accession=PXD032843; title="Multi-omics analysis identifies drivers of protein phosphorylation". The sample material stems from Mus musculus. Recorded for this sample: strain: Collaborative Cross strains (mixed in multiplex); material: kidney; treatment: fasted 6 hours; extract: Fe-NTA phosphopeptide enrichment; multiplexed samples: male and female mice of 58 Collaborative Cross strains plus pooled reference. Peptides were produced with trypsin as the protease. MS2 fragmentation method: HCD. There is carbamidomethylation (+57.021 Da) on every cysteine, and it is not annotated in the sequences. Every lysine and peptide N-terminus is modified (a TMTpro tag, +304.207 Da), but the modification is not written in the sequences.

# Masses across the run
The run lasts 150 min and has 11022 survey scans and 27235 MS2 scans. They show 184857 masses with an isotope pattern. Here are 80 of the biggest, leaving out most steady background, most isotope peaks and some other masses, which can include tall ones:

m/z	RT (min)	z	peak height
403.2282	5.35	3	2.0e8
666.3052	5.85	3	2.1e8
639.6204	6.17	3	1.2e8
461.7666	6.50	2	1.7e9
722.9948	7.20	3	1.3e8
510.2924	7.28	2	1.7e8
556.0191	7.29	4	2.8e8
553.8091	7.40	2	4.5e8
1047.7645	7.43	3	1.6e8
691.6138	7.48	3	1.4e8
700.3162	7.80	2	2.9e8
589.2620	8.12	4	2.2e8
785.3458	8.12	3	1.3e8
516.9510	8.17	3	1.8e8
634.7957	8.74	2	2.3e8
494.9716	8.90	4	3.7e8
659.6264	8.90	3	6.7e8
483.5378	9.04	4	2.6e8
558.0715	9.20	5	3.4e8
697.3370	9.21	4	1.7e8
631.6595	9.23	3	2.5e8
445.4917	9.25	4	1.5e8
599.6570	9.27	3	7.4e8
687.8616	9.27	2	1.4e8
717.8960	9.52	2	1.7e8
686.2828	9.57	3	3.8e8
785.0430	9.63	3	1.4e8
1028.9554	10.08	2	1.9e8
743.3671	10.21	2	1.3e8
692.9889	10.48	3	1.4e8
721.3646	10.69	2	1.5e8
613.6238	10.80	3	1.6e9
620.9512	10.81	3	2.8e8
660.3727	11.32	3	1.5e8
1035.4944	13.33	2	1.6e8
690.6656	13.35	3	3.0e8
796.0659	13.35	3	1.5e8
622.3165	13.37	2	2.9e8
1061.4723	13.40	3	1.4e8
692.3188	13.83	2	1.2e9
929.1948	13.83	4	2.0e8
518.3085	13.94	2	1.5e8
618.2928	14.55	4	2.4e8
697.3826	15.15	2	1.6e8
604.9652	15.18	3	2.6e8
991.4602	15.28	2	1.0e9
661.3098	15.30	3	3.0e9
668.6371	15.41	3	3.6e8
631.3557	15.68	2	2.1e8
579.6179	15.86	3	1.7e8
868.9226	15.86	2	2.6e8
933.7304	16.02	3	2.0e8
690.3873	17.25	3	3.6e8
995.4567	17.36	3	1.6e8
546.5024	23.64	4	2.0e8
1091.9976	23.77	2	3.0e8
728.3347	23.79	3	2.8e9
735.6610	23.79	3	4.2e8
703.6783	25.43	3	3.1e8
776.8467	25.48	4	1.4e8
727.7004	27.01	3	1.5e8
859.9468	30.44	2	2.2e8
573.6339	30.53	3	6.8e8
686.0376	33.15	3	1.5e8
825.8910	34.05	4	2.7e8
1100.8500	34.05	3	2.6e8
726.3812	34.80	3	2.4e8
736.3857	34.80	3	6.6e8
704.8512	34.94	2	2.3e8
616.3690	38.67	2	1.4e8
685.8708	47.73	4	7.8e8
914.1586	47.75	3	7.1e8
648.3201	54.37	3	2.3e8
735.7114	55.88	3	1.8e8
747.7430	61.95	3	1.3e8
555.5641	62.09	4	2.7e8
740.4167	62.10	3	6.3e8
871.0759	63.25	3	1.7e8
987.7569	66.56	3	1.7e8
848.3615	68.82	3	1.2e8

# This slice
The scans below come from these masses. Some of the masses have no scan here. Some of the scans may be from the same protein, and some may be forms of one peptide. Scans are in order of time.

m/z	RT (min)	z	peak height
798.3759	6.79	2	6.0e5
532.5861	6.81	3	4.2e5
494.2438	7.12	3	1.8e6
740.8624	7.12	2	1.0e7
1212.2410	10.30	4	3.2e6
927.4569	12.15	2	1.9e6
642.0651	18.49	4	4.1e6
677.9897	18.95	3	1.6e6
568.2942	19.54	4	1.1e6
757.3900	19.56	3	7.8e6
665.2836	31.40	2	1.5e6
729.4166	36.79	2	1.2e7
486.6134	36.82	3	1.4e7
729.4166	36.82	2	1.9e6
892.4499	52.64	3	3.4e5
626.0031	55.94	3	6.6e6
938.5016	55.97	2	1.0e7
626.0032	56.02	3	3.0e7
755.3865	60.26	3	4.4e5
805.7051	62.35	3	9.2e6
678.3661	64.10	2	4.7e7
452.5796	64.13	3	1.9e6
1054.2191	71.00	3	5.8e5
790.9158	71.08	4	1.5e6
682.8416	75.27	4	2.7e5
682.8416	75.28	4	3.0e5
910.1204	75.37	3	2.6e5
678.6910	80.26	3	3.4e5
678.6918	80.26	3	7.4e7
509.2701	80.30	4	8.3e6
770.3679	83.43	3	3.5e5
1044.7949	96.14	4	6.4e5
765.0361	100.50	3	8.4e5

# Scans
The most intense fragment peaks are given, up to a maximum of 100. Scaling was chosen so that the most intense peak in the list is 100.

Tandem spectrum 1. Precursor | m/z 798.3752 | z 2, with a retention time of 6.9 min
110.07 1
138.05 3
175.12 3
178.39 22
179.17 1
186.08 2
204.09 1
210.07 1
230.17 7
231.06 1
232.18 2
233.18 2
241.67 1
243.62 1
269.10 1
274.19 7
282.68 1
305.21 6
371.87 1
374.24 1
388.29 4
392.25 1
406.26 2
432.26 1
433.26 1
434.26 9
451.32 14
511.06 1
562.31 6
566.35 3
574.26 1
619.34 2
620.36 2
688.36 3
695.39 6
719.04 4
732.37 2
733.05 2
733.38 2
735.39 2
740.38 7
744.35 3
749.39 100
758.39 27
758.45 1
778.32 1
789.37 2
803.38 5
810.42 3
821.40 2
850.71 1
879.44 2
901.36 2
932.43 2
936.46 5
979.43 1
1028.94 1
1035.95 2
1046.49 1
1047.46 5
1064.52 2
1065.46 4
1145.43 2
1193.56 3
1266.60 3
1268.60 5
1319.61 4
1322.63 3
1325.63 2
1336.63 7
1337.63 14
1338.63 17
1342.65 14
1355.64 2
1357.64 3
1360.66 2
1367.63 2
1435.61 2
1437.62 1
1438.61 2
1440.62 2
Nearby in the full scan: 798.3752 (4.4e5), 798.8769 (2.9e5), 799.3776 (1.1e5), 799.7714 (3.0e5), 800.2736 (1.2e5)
Sequence: EQGS(+79.97)DEDK
Probability: 99%
Source protein: RNA polymerase-associated protein LEO1 (Leo1, Q5XJE5)
Ion assignments: y1 +K at 451.32, y2 +D at 566.35, y3 +E at 695.39, y4 +D at 810.42, b1 +E at 434.26, b2 +Q at 562.31, b3 +G at 619.34, b5 +S(+79.97)D at 901.36, b7 +ED at 1145.43, y5-H3PO4 at 879.44, y6-H3PO4 at 936.46, y7-H3PO4 at 1064.52, b4-H3PO4 at 688.36, b5-H3PO4 at 803.38, b6-H3PO4 at 932.43, b7-H3PO4 at 1047.46, a1 at 406.26, precursor-H3PO4^2+ at 749.39, precursor-H2O^2+ at 789.37, tag ion at 305.21

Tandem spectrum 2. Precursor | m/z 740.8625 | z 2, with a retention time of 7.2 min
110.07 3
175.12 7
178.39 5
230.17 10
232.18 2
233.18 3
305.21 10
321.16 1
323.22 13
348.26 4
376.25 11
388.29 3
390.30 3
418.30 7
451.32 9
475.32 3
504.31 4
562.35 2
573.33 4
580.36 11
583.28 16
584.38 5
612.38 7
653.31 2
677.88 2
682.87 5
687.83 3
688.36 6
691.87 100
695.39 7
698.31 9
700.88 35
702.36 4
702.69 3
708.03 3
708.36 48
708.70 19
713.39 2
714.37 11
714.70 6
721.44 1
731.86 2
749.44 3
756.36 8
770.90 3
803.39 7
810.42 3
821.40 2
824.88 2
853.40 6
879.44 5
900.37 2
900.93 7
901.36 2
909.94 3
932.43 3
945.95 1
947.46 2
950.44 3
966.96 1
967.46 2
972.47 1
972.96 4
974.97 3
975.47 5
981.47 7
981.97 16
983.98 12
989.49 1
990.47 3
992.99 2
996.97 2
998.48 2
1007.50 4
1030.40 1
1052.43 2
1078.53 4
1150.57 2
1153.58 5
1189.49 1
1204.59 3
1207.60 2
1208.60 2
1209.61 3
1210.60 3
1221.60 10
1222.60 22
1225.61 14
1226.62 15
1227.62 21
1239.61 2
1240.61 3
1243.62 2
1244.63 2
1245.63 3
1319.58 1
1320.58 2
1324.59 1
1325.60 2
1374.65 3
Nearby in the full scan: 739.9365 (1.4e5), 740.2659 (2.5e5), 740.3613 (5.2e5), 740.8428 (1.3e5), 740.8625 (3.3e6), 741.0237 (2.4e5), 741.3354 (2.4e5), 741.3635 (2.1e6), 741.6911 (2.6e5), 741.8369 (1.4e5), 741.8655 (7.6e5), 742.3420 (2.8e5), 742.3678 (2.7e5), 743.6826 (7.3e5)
Sequence: AQS(+79.97)DDEK
Probability: 99%
Source protein: RNA polymerase-associated protein LEO1 (Leo1, Q5XJE5)
Ion assignments: y1 +K at 451.32, y2 +E at 580.36, y3 +D at 695.39, y4 +D at 810.42, b1 +A at 376.25, b2 +Q at 504.31, b5 +S(+79.97)DD at 901.36, b6 +E at 1030.40, y2-H2O at 562.35, y5-H3PO4 at 879.44, y6-H3PO4 at 1007.50, b3-H3PO4 at 573.33, b4-H3PO4 at 688.36, b5-H3PO4 at 803.39, b6-H3PO4 at 932.43, a1 at 348.26, precursor-H3PO4^2+ at 691.87, precursor-H2O^2+ at 731.86, tag ion at 305.21

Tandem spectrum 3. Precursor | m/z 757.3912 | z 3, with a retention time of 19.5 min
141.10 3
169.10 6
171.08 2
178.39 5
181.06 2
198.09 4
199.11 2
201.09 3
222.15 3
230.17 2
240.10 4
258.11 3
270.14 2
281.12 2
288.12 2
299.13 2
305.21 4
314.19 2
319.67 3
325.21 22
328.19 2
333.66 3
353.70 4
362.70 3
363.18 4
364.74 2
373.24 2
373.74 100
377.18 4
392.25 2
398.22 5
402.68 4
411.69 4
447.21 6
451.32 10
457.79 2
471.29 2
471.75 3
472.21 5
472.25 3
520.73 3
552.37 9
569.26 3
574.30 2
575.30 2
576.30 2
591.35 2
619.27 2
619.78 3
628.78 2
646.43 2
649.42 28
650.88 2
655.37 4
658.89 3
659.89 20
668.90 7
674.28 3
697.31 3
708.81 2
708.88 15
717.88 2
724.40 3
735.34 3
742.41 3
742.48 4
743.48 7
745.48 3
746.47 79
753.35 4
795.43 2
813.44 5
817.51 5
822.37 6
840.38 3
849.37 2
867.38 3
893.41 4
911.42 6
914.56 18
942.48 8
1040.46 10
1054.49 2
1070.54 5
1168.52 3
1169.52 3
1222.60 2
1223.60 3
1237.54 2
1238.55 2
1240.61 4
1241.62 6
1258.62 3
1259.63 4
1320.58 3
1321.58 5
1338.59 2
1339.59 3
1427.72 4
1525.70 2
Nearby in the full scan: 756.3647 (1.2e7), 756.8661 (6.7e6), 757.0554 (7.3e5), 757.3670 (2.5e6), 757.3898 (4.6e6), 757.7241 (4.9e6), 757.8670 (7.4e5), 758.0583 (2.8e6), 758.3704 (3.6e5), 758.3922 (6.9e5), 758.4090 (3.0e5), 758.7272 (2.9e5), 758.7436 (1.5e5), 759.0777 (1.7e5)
Sequence: S(+79.97)PPSSAEQSTPAPPTK
Probability: 98%
Source protein: Ladinin-1 (Lad1, P57016)
Ion assignments: y1 +K at 451.32, y2 +T at 552.37, y3 +P at 649.42, y3^2+ at 325.21, y4 +P at 746.47, y4^2+ at 373.74, y5 +A at 817.51, y6 +P at 914.56, y6^2+ at 457.79, b1 +S(+79.97) at 472.21, b4 +PPS at 753.35, b5 +S at 840.38, b6 +A at 911.42, b7 +E at 1040.46, b8 +Q at 1168.52, y4-H2O^2+ at 364.74, b2-H3PO4 at 471.29, b4-H3PO4 at 655.37, b4-H2O at 735.34, b5-H3PO4 at 742.41, b5-H2O at 822.37, b6-H3PO4 at 813.44, b6-H2O at 893.41, b7-H3PO4 at 942.48, b8-H3PO4 at 1070.54, b9-H2O at 1237.54, b10-H3PO4 at 1258.62, b10-H2O at 1338.59, int. PA-CO at 141.10, int. PA at 169.10, int. TP at 199.11, int. AE at 201.09, int. EQ-H2O at 240.10, int. EQ at 258.11, int. TPA at 270.14, int. SAE at 288.12, int. PPSSAE at 569.26, tag ion at 305.21, b8 iso1 at 1169.52, b9-H2O iso1 at 1238.55

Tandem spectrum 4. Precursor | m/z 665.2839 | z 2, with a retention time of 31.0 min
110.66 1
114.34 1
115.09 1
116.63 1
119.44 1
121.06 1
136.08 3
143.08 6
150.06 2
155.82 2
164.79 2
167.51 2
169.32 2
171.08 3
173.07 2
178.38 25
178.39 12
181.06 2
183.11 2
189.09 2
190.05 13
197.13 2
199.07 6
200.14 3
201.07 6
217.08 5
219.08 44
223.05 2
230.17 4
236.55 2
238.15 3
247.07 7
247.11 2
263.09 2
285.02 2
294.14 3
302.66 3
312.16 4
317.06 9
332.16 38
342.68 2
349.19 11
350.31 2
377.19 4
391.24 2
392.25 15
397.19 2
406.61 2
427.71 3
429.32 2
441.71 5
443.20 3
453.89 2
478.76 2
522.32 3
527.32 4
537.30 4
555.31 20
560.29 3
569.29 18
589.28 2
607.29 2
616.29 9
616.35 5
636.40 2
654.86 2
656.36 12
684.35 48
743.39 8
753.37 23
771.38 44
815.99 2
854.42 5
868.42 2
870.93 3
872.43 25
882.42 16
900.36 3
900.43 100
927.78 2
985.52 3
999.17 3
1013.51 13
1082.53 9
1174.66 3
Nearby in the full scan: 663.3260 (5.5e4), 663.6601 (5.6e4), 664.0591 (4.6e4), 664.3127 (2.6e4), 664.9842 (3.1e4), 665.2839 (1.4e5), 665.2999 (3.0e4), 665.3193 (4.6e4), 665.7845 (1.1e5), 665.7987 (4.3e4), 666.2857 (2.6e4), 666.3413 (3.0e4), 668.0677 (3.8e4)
Sequence: SYESEIS(+79.97)M
Probability: 99%
Source protein: Hydroxylysine kinase (Hykk, Q5U5V2)
Ion assignments: y1 +M at 150.06, y2 +S(+79.97) at 317.06, b1 +S at 392.25, b2 +Y at 555.31, b3 +E at 684.35, b4 +S at 771.38, b5 +E at 900.43, b6 +I at 1013.51, y2-H3PO4 at 219.08, y3-H3PO4 at 332.16, b2-H2O at 537.30, b4-H2O at 753.37, b5-H2O at 882.42, b7-H3PO4 at 1082.53, a2 at 527.32, a3 at 656.36, a4 at 743.39, a5 at 872.43, a6 at 985.52, precursor-H3PO4^2+ at 616.29, int. ES-CO at 189.09, int. ES-H2O at 199.07, int. ES at 217.08, immonium Y at 136.08

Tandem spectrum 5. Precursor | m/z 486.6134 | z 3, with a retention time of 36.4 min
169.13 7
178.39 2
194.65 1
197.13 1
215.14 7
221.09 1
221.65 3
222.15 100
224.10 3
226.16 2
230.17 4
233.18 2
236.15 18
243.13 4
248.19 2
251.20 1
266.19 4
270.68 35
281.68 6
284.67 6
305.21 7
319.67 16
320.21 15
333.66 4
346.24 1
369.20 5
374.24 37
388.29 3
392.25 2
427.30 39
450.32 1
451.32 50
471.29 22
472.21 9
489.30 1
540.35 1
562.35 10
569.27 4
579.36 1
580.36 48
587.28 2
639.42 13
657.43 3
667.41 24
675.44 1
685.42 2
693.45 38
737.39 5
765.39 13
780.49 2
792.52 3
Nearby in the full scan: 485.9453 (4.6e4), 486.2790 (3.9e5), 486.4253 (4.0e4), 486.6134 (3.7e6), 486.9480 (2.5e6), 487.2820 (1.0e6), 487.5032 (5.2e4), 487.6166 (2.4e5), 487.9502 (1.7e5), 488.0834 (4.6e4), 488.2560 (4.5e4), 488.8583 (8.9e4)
Sequence: S(+79.97)PPVLEK
Probability: 99%
Source protein: Ladinin-1 (Lad1, P57016)
Ion assignments: y1 +K at 451.32, y1^2+ at 226.16, y2 +E at 580.36, y3 +L at 693.45, y4 +V at 792.52, b1 +S(+79.97) at 472.21, b2 +P at 569.27, b4 +PV at 765.39, y2-H2O at 562.35, y2-H2O^2+ at 281.68, y3-H2O at 675.44, b2-H3PO4 at 471.29, b4-H3PO4 at 667.41, b5-H3PO4 at 780.49, a4 at 737.39, tag ion at 305.21

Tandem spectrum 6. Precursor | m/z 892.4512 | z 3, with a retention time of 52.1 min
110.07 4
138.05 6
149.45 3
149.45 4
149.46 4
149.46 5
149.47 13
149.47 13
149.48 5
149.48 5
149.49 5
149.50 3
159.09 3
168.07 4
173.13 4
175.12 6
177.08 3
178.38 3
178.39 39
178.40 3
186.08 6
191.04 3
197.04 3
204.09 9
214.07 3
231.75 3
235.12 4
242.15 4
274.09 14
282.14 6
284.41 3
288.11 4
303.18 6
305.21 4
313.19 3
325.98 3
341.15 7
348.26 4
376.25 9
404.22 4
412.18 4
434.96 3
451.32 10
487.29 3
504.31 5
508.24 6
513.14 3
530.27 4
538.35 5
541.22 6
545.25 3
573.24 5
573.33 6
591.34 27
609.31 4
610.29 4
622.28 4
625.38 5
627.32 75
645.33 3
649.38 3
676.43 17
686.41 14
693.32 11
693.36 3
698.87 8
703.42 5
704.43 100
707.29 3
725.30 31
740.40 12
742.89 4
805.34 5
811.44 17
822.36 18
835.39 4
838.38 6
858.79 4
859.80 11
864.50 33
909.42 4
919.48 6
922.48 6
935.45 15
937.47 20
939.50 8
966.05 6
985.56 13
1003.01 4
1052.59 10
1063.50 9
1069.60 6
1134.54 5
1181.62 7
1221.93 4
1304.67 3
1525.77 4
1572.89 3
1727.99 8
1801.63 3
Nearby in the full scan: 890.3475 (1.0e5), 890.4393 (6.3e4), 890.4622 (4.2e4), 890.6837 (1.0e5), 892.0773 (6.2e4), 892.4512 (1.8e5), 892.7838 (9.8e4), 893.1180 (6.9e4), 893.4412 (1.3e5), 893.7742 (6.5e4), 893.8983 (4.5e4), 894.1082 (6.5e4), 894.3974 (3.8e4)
Sequence: AQSLPPSPENAELQAIPGS(+79.97)QTR
Probability: 90%
Alternative assignments: AQSLPPSPENAELQAIPGSQT(+79.97)R 5%
Source protein: Metal transporter CNNM3 (Cnnm3, Q32NY4)
Ion assignments (best match): y1 +R at 175.12, y3 +QT at 404.22, y6 +PGS(+79.97) at 725.30, y7 +I at 838.38, y8 +A at 909.42, b1 +A at 376.25, b2 +Q at 504.31, b3 +S at 591.34, b4 +L at 704.43, b7 +PPS at 985.56, b12 at 1525.77, y5-H3PO4 at 530.27, y6-H3PO4 at 627.32, y6-H2O at 707.29, y7-H3PO4 at 740.40, y8-H3PO4 at 811.44, y9-H3PO4 at 939.50, y10-H3PO4 at 1052.59, y11-H3PO4 at 1181.62, y18-H3PO4^2+ at 937.47, b3-H2O at 573.33, b4-H2O at 686.41, a1 at 348.26, a4 at 676.43, int. LQ at 242.15, int. PPS at 282.14, int. LQA at 313.19, int. PEN at 341.15, int. PENA at 412.18, int. PPSPE at 508.24, int. PENAE at 541.22, int. PPSPEN at 622.28, tag ion at 305.21

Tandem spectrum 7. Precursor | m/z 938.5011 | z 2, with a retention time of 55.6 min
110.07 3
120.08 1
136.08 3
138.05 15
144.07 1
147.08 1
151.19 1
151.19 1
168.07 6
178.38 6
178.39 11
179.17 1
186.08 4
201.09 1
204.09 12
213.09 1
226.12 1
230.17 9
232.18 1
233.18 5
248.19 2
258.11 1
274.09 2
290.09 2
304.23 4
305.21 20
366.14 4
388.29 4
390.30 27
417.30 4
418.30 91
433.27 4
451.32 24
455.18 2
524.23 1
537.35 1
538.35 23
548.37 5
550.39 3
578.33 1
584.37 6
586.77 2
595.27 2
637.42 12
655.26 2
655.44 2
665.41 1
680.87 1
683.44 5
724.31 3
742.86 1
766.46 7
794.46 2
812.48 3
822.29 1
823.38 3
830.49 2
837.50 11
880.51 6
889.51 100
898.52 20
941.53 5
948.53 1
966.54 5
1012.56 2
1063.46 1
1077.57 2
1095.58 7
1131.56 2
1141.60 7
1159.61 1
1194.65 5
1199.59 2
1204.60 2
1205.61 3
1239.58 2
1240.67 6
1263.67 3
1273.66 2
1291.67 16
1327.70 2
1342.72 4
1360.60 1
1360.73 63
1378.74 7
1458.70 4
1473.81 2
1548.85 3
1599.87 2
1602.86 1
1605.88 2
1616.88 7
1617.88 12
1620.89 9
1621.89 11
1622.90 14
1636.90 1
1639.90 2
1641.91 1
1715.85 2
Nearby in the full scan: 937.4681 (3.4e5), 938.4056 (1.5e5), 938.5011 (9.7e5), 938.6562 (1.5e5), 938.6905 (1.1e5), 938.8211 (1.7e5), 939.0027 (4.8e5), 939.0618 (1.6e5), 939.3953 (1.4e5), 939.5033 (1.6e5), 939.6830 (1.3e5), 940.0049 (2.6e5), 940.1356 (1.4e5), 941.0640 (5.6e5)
Sequence: LPS(+79.97)VEEAEVSK
Probability: 99%
Source protein: Ladinin-1 (Lad1, P57016)
Ion assignments: y1 +K at 451.32, y2 +S at 538.35, y3 +V at 637.42, y4 +E at 766.46, y5 +A at 837.50, y6 +E at 966.54, y7 +E at 1095.58, y8 +V at 1194.65, y10 +PS(+79.97) at 1458.70, b1 +L at 418.30, b8 at 1239.58, y6-H2O at 948.53, y7-H2O at 1077.57, y9-H3PO4 at 1263.67, y10-H3PO4 at 1360.73, y10-H3PO4^2+ at 680.87, b3-H3PO4 at 584.37, b4-H3PO4 at 683.44, b5-H3PO4 at 812.48, b6-H3PO4 at 941.53, b7-H3PO4 at 1012.56, b8-H3PO4 at 1141.60, b9-H3PO4 at 1240.67, b10-H3PO4 at 1327.70, a1 at 390.30, precursor-H3PO4^2+ at 889.51, int. EA at 201.09, tag ion at 305.21

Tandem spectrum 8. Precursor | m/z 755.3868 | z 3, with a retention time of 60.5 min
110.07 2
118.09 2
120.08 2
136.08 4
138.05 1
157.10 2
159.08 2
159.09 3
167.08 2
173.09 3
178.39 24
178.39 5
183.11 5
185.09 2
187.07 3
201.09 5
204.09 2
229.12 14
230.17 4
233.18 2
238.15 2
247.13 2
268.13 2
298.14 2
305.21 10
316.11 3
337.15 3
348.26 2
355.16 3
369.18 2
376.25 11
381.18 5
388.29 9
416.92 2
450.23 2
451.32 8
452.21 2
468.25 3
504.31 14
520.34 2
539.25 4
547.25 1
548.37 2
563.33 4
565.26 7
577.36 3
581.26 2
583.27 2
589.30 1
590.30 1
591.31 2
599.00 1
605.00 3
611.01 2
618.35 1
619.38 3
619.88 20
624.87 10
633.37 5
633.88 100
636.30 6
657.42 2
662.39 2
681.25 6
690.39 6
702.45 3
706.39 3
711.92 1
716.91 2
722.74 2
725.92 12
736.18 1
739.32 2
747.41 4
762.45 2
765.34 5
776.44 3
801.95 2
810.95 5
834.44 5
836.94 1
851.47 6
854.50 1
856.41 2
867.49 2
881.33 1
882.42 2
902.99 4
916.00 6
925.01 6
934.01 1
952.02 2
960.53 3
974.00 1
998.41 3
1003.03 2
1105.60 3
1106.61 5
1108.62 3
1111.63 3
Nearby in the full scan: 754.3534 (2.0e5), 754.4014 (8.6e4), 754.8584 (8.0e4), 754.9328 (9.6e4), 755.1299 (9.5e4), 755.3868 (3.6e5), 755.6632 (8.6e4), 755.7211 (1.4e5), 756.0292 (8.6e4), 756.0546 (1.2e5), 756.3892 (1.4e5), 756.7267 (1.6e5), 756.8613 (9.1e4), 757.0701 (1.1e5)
Sequence: AQWGSKPSTS(+79.97)LDAEV
Probability: 75%
Alternative assignments: AQWGSKPS(+79.97)TSLDAEV 10%; AQWGSKPST(+79.97)SLDAEV 10%
Source protein: Ladinin-1 (Lad1, P57016)
Ion assignments (best match): y1 +V at 118.09, y2 +E at 247.13, y9 at 998.41, b1 +A at 376.25, b2 +Q at 504.31, b3 +W at 690.39, b4 +G at 747.41, b5 +S at 834.44, b6^2+ +K at 633.88, b8^2+ +PS at 725.92, b9^2+ +T at 776.44, b12^2+ +S(+79.97)LD at 974.00, y2-H2O at 229.12, b6-H2O^2+ at 624.87, b8-H2O^2+ at 716.91, b10-H3PO4^2+ at 810.95, b11-H3PO4^2+ at 867.49, b12-H3PO4^2+ at 925.01, b13-H3PO4^2+ at 960.53, a1 at 348.26, a3 at 662.39, int. PS-CO at 157.10, int. DA-CO at 159.08, int. PS-H2O at 167.08, int. AE-CO at 173.09, int. PS at 185.09, int. DA at 187.07, int. AE at 201.09, int. DAE at 316.11, int. SK at 520.34, int. GSK at 577.36, int. PSTS(+79.97)LD at 681.25, immonium W at 159.09, tag ion at 305.21

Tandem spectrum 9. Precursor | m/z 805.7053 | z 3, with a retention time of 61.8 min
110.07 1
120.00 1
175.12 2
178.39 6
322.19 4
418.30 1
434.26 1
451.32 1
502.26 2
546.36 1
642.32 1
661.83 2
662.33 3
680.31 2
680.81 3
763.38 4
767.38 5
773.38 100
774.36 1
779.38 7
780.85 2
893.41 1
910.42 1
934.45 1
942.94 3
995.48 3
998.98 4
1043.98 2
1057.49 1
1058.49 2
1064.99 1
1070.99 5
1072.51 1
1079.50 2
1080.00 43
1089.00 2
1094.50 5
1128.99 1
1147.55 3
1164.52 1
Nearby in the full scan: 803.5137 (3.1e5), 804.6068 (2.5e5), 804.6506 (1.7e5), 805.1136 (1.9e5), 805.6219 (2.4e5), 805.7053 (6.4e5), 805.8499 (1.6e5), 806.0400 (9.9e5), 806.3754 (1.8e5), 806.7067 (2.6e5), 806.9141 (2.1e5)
Sequence: LQNEDENIFHMAS(+79.97)PTER
Probability: 95%
Source protein: BCLAF1 and THRAP3 family member 3 (Bclaf3, A2AG58)
Ion assignments: y1 +R at 175.12, y4 +PTE at 502.26, b1 +L at 418.30, b2 +Q at 546.36, b7 at 1147.55, y6-H3PO4 at 642.32, y8-H3PO4 at 910.42, y9-H3PO4 at 1057.49, immonium H at 110.07

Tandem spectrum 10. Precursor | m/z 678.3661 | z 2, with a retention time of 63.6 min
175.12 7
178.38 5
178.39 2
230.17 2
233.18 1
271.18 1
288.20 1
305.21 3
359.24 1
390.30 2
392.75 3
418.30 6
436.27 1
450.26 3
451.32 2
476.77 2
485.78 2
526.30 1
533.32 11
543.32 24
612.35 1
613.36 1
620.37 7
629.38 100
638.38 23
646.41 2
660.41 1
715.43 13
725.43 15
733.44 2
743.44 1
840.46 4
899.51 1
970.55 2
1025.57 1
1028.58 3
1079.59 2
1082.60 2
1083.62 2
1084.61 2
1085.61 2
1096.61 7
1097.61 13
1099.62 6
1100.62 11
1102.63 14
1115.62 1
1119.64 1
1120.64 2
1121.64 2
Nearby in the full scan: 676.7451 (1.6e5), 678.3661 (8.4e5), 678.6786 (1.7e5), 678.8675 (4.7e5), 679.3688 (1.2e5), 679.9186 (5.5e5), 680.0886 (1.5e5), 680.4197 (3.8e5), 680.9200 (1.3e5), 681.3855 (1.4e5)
Sequence: IDIS(+79.97)PSALR
Probability: 99%
Source protein: Bcl-2-associated transcription factor 1 (Bclaf1, Q8K019)
Ion assignments: y1 +R at 175.12, y2 +L at 288.20, y3 +A at 359.24, y5 +PS at 543.32, b1 +I at 418.30, b2 +D at 533.32, b3 +I at 646.41, y2-NH3 at 271.18, y5-NH3 at 526.30, y6-H3PO4 at 612.35, y7-H3PO4 at 725.43, y8-H3PO4 at 840.46, b4-H3PO4 at 715.43, b6-H3PO4 at 899.51, b7-H3PO4 at 970.55, a1 at 390.30, precursor-H3PO4^2+ at 629.38, tag ion at 305.21

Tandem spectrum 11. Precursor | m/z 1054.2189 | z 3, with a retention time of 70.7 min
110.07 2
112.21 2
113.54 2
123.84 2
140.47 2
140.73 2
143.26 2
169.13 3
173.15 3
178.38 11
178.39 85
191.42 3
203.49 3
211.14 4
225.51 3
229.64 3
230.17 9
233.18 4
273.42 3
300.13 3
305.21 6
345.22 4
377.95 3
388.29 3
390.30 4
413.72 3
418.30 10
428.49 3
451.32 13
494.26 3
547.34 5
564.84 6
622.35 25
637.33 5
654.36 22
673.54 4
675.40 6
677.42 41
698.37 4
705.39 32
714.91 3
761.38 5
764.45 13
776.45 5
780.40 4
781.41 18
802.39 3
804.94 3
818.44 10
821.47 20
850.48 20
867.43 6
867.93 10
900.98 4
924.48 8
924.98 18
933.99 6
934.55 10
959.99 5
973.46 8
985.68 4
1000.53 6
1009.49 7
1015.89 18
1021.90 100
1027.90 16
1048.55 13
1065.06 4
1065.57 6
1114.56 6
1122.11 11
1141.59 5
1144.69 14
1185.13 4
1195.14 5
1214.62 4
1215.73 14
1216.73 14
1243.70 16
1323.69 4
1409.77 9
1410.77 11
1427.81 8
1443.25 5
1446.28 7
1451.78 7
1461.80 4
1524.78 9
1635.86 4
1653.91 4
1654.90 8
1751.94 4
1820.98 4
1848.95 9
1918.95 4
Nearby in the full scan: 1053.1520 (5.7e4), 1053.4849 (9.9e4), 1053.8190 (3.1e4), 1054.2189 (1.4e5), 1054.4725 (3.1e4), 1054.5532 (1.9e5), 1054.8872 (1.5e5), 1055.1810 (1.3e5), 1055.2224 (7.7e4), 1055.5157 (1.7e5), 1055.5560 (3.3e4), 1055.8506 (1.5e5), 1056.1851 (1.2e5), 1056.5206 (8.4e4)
Sequence: LEQTPVRDPS(+79.97)PEPDAPLLGSPEK
Probability: 99%
Source protein: Protein CASC3 (Casc3, Q8K3W3)
Ion assignments: y1 +K at 451.32, y3 +PE at 677.42, y4 +S at 764.45, y5 +G at 821.47, y6 +L at 934.55, y8 +PL at 1144.69, y9 +A at 1215.73, y11 +PD at 1427.81, y13 +PE at 1653.91, b1 +L at 418.30, b2 +E at 547.34, b3 +Q at 675.40, b4 +T at 776.45, b7^2+ +PVR at 564.84, b8 +D at 1243.70, b8^2+ at 622.35, b12^2+ at 867.43, b14^2+ +PD at 973.46, y11-NH3 at 1410.77, b10-H3PO4 at 1409.77, b10-H3PO4^2+ at 705.39, b12-H3PO4 at 1635.86, b12-H3PO4^2+ at 818.44, b14-H3PO4^2+ at 924.48, b15-H3PO4^2+ at 959.99, b17-H3PO4^2+ at 1065.06, a1 at 390.30, precursor-NH3^3+ at 1048.55, int. PDAPL at 494.26, tag ion at 305.21, b12^2+ iso1 at 867.93, b14-H3PO4^2+ iso1 at 924.98, b17-H3PO4^2+ iso1 at 1065.57, y9 iso1 at 1216.73

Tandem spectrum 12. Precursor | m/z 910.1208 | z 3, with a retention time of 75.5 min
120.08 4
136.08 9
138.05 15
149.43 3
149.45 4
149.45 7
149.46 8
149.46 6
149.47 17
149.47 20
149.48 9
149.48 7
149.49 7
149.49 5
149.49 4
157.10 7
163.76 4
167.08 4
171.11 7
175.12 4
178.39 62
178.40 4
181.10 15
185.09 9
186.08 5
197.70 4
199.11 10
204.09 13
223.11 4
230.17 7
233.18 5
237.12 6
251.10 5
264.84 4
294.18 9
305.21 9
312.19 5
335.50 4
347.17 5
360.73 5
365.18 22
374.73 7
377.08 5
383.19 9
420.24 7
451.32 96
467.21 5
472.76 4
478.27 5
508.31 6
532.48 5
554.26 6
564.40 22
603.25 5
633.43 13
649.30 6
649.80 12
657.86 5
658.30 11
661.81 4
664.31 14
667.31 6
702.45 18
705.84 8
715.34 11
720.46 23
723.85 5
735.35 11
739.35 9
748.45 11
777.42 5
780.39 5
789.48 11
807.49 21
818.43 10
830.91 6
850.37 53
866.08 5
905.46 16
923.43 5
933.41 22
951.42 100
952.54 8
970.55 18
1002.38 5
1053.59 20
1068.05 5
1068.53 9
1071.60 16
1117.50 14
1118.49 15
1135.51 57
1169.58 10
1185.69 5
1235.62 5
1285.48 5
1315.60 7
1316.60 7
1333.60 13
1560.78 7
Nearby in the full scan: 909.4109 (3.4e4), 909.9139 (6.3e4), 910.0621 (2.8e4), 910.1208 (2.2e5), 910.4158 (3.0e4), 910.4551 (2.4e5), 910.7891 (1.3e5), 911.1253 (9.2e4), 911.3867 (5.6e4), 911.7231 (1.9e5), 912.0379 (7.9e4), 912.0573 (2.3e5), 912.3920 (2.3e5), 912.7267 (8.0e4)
Sequence: DEDADTPSPTLLTYSSS(+79.97)LK
Probability: 90%
Alternative assignments: DEDADTPSPTLLTYSS(+79.97)SLK 5%
Source protein: Ladinin-1 (Lad1, P57016)
Ion assignments (best match): y1 +K at 451.32, y2 +L at 564.40, y4 +SS(+79.97) at 818.43, y5 +S at 905.46, y6 +Y at 1068.53, y7 +T at 1169.58, b1 +D at 420.24, b3 +ED at 664.31, b4 +A at 735.35, b5 +D at 850.37, b6 +T at 951.42, b8 +PS at 1135.51, b10 +PT at 1333.60, y3-H3PO4 at 633.43, y4-H3PO4 at 720.46, y4-H3PO4^2+ at 360.73, y5-H3PO4 at 807.49, y6-H3PO4 at 970.55, y7-H3PO4 at 1071.60, b6-H2O at 933.41, b8-H2O at 1117.50, b10-H2O at 1315.60, a6 at 923.43, int. PS-CO at 157.10, int. PS-H2O at 167.08, int. TP-CO at 171.11, int. TP-H2O at 181.10, int. PS at 185.09, int. TP at 199.11, int. YS-CO at 223.11, int. YS at 251.10, int. PTL-H2O at 294.18, int. PTL at 312.19, int. TPSP at 383.19, immonium Y at 136.08, tag ion at 305.21, b8-H2O iso1 at 1118.49, b10-H2O iso1 at 1316.60

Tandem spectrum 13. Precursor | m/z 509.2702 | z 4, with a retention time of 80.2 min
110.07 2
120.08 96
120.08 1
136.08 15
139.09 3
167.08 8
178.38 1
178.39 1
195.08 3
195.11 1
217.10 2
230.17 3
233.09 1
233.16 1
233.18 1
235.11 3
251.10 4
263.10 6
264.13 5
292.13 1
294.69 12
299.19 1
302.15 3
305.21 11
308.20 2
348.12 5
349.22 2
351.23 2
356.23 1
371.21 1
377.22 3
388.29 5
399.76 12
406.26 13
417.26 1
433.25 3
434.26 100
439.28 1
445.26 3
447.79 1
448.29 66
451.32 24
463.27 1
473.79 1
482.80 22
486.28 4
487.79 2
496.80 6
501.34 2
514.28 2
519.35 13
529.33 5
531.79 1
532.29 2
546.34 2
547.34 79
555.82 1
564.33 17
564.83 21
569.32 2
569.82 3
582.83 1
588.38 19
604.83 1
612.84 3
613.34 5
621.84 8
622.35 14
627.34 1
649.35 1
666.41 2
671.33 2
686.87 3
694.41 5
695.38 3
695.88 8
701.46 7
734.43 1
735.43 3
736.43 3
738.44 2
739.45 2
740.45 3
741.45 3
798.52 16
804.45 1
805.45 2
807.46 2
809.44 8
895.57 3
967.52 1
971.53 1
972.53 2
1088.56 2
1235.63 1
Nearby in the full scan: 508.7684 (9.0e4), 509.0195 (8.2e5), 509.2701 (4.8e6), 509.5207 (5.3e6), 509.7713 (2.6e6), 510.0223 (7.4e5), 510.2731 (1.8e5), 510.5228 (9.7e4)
Sequence: ELFDYS(+79.97)PPLHK
Probability: 99%
Source protein: Bcl-2-associated transcription factor 1 (Bclaf1, Q8K019)
Ion assignments: y1 +K at 451.32, y2 +H at 588.38, y2^2+ at 294.69, y3 +L at 701.46, y3^2+ at 351.23, y4 +P at 798.52, y4^2+ at 399.76, y5 +P at 895.57, y5^2+ at 448.29, y5^3+ at 299.19, y6^2+ +S(+79.97) at 531.79, b1 +E at 434.26, b2 +L at 547.34, b3 +F at 694.41, b4 +D at 809.44, y6-H3PO4^2+ at 482.80, y7-H3PO4^2+ at 564.33, y8-H3PO4^2+ at 621.84, y9-H3PO4^2+ at 695.38, b2-H2O at 529.33, b8-H3PO4 at 1235.63, a1 at 406.26, a2 at 519.35, a3 at 666.41, int. PP at 195.11, int. FD-CO at 235.11, int. FD at 263.10, int. PPL at 308.20, int. PPLH at 445.26, immonium H at 110.07, immonium F at 120.08, immonium Y at 136.08, tag ion at 305.21, y7-H3PO4^2+ iso1 at 564.83

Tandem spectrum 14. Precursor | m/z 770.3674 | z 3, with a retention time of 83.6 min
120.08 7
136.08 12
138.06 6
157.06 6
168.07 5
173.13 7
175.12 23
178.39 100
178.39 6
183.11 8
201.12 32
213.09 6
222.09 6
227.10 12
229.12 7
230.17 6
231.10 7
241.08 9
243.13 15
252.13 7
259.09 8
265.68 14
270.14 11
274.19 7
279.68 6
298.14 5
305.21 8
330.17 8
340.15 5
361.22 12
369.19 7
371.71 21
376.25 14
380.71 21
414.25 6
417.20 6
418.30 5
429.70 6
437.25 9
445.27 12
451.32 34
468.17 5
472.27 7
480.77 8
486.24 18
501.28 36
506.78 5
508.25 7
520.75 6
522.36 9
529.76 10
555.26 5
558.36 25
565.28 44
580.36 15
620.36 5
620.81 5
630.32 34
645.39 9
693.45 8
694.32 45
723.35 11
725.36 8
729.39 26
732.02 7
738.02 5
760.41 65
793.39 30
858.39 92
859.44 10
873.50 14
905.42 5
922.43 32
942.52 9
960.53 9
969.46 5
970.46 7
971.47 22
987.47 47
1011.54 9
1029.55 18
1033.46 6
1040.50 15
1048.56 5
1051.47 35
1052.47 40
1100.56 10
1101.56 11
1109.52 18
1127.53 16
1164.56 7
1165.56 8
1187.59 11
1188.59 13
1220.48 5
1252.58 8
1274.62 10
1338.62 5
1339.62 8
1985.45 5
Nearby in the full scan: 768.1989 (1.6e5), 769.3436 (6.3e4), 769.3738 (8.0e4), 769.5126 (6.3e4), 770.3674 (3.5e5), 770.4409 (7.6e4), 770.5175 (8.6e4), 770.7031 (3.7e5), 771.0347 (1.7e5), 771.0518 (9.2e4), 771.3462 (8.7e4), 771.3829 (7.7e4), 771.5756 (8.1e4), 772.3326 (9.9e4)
Sequence: AS(+79.97)LSDLSSLEEVEGM(+15.99)SVR
Probability: 98%
Source protein: E3 ubiquitin-protein ligase RNF34 (Rnf34, Q99KR6)
Ion assignments: y1 +R at 175.12, y2 +V at 274.19, y3 +S at 361.22, y4 +M(+15.99) at 508.25, y5 +G at 565.28, y6 +E at 694.32, y7 +V at 793.39, y8 +E at 922.43, y9 +E at 1051.47, y10 +L at 1164.56, y12 +SS at 1338.62, b1 +A at 376.25, b5 at 858.39, b6 +L at 971.47, y5-CH4SO at 501.28, y6-CH4SO at 630.32, y7-CH4SO at 729.39, y9-CH4SO at 987.47, y9-H2O at 1033.46, y10-CH4SO at 1100.56, y11-CH4SO at 1187.59, y12-CH4SO at 1274.62, b2-H3PO4 at 445.27, b3-H3PO4 at 558.36, b4-H3PO4 at 645.39, b4-H2O at 725.36, b5-H3PO4 at 760.41, b6-H3PO4 at 873.50, b7-H3PO4 at 960.53, b7-H2O at 1040.50, b8-H2O at 1127.53, int. SLE at 330.17, int. SSLE at 417.20, tag ion at 305.21, y9 iso1 at 1052.47, y10-CH4SO iso1 at 1101.56, y10 iso1 at 1165.56, y11-CH4SO iso1 at 1188.59

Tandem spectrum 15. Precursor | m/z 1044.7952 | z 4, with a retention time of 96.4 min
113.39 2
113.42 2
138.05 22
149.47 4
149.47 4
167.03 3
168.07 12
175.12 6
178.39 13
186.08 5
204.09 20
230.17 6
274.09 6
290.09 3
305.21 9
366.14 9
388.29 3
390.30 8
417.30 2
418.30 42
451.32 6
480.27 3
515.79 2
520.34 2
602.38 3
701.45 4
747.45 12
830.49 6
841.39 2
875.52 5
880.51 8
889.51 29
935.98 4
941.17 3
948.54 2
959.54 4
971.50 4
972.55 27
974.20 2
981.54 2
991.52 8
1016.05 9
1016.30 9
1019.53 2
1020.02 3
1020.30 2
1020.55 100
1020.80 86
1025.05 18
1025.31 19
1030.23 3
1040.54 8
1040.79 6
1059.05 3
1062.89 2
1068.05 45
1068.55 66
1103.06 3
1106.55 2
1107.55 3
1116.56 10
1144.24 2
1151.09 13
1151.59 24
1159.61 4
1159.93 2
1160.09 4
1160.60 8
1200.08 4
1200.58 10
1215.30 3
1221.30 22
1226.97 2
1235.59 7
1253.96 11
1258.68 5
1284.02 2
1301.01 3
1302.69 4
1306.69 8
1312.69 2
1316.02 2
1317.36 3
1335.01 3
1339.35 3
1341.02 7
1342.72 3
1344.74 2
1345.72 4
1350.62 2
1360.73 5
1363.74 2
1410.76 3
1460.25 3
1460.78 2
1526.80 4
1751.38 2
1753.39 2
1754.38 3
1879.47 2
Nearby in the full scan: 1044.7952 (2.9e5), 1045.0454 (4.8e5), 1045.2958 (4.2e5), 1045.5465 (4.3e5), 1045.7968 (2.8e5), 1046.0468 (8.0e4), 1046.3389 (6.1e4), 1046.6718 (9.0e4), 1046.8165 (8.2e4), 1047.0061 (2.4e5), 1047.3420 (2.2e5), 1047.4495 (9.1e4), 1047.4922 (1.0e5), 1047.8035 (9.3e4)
Sequence: LPSVEEAEVSKPS(+79.97)PPASKDEDEDFQAILR
Probability: 98%
Source protein: Ladinin-1 (Lad1, P57016)
Ion assignments: y1 +R at 175.12, y6 at 747.45, y8 +ED at 991.52, y9 +D at 1106.55, y10 +E at 1235.59, y11 +D at 1350.62, y15^2+ at 1019.53, y16^2+ +P at 1068.05, y18^2+ +PS(+79.97) at 1200.08, b1 +L at 418.30, b3 +PS at 602.38, b4 +V at 701.45, b5 +E at 830.49, b6 +E at 959.54, b8 +AE at 1159.61, b9 +V at 1258.68, b10 +S at 1345.72, b11^2+ +K at 889.51, y16-H2O^2+ at 1059.05, y18-H3PO4^2+ at 1151.09, y20-H3PO4^2+ at 1410.76, b11-H2O^2+ at 880.51, b13-H3PO4^2+ at 972.55, b20-H2O^2+ at 1526.80, a1 at 390.30, precursor-H3PO4^4+ at 1020.30, precursor-NH3^4+ at 1040.54, tag ion at 305.21, y15^2+ iso1 at 1020.02, precursor-NH3^4+ iso1 at 1040.79, y16^2+ iso1 at 1068.55, y9 iso1 at 1107.55, y18-H3PO4^2+ iso1 at 1151.59, y18^2+ iso1 at 1200.58

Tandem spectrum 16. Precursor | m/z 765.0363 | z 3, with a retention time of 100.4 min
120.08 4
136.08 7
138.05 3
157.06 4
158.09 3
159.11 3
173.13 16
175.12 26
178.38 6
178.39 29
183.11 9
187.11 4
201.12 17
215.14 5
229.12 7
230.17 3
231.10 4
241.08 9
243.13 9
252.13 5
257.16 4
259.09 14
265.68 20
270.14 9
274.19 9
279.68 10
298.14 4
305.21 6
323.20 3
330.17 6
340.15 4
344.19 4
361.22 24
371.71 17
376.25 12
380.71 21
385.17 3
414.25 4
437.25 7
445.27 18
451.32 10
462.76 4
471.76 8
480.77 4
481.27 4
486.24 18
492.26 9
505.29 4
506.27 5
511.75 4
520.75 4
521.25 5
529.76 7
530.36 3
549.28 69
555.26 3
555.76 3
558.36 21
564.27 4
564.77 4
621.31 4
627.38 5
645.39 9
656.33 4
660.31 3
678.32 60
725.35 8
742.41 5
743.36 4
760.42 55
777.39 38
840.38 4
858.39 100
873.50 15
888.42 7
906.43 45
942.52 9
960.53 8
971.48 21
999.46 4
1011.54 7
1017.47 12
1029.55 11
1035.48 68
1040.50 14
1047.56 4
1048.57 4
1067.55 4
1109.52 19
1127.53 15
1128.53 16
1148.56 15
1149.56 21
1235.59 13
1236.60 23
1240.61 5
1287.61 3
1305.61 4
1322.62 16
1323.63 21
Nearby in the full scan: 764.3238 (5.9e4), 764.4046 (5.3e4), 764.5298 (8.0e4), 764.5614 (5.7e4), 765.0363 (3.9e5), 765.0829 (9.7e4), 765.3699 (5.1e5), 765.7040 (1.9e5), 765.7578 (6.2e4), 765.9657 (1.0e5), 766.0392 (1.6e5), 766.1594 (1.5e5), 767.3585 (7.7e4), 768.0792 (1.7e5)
Against scan 14, this peptide measures about 15.99 Da lighter. Shared peaks include scan 14's b1, b5, b6, y1, y2 and y3. Moved by the same mass: that scan's y4 to 492.26, y5 to 549.28, y6 to 678.32, y7 to 777.39, y8 to 906.43.
Sequence: AS(+79.97)LSDLSSLEEVEGMSVR
Probability: 99%
Source protein: E3 ubiquitin-protein ligase RNF34 (Rnf34, Q99KR6)
Ion assignments: y1 +R at 175.12, y2 +V at 274.19, y3 +S at 361.22, y4 +M at 492.26, y5 +G at 549.28, y6 +E at 678.32, y7 +V at 777.39, y8 +E at 906.43, y9 +E at 1035.48, y10 +L at 1148.56, y11 +S at 1235.59, y12 +S at 1322.62, b1 +A at 376.25, b3 +S(+79.97)L at 656.33, b4 +S at 743.36, b5 +D at 858.39, b6 +L at 971.48, y1-NH3 at 158.09, y2-NH3 at 257.16, y3-NH3 at 344.19, y6-H2O at 660.31, y8-H2O at 888.42, y9-H2O at 1017.47, b2-H3PO4 at 445.27, b3-H3PO4 at 558.36, b4-H3PO4 at 645.39, b4-H2O at 725.35, b5-H3PO4 at 760.42, b5-H2O at 840.38, b6-H3PO4 at 873.50, b7-H3PO4 at 960.53, b7-H2O at 1040.50, b8-H3PO4 at 1047.56, b8-H2O at 1127.53, b9-H2O at 1240.61, int. SV-CO at 159.11, int. LS-CO at 173.13, int. LS-H2O at 183.11, int. SV at 187.11, int. LS at 201.12, int. LE-CO at 215.14, int. DL at 229.12, int. EE-CO at 231.10, int. EE-H2O at 241.08, int. LE at 243.13, int. EE at 259.09, int. SLE at 330.17, tag ion at 305.21, b8-H3PO4 iso1 at 1048.57, b8-H2O iso1 at 1128.53, y12 iso1 at 1323.63

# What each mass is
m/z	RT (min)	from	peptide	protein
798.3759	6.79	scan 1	EQGS(+79.97)DEDK	Leo1
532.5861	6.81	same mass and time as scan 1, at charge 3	EQGS(+79.97)DEDK	Leo1
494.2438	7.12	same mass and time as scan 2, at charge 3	AQS(+79.97)DDEK	Leo1
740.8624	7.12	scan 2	AQS(+79.97)DDEK	Leo1
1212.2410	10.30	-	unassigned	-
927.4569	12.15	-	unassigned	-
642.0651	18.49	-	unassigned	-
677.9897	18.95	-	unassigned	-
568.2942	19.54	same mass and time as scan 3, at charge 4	S(+79.97)PPSSAEQSTPAPPTK	Lad1
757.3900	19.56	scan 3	S(+79.97)PPSSAEQSTPAPPTK	Lad1
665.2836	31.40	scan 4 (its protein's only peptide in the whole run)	SYESEIS(+79.97)M	Hykk (rests on one peptide)
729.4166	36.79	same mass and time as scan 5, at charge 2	S(+79.97)PPVLEK	Lad1
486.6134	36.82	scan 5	S(+79.97)PPVLEK	Lad1
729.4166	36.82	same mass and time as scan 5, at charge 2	S(+79.97)PPVLEK	Lad1
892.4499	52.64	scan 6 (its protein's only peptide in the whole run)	AQSLPPSPENAELQAIPGS(+79.97)QTR (site uncertain)	Cnnm3 (rests on one peptide)
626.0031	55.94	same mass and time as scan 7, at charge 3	LPS(+79.97)VEEAEVSK	Lad1
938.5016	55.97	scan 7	LPS(+79.97)VEEAEVSK	Lad1
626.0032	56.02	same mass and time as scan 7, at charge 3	LPS(+79.97)VEEAEVSK	Lad1
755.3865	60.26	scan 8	AQWGSKPSTS(+79.97)LDAEV (site uncertain)	Lad1
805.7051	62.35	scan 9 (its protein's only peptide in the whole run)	LQNEDENIFHMAS(+79.97)PTER	Bclaf3 (rests on one peptide)
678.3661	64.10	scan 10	IDIS(+79.97)PSALR	Bclaf1
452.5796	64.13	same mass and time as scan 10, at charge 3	IDIS(+79.97)PSALR	Bclaf1
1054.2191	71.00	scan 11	LEQTPVRDPS(+79.97)PEPDAPLLGSPEK	Casc3
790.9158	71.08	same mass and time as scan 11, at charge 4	LEQTPVRDPS(+79.97)PEPDAPLLGSPEK	Casc3
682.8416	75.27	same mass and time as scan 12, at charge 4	DEDADTPSPTLLTYSSS(+79.97)LK (site uncertain)	Lad1
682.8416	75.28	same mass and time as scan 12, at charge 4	DEDADTPSPTLLTYSSS(+79.97)LK (site uncertain)	Lad1
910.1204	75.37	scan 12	DEDADTPSPTLLTYSSS(+79.97)LK (site uncertain)	Lad1
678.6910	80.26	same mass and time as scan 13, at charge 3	ELFDYS(+79.97)PPLHK	Bclaf1
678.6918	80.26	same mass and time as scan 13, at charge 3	ELFDYS(+79.97)PPLHK	Bclaf1
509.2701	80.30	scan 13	ELFDYS(+79.97)PPLHK	Bclaf1
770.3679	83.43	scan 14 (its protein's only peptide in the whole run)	AS(+79.97)LSDLSSLEEVEGM(+15.99)SVR	Rnf34 (rests on one peptide)
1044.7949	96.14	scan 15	LPSVEEAEVSKPS(+79.97)PPASKDEDEDFQAILR	Lad1
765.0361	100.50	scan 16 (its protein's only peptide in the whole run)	AS(+79.97)LSDLSSLEEVEGMSVR	Rnf34 (rests on one peptide)

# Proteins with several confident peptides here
- Scans 1 and 2: 2 peptides of RNA polymerase-associated protein LEO1 (Leo1, Q5XJE5). These scans cover residues 138-144 and 168-175 of its 667 residues.
- Scans 3, 5, 7, 8, 12 and 15: 6 peptides of Ladinin-1 (Lad1, P57016). These scans cover residues 60-88, 259-265, 328-343, 360-378 and 514-528 of its 528 residues.
- Scans 10 and 13: 2 peptides of Bcl-2-associated transcription factor 1 (Bclaf1, Q8K019). These scans cover residues 505-515 and 653-661 of its 919 residues.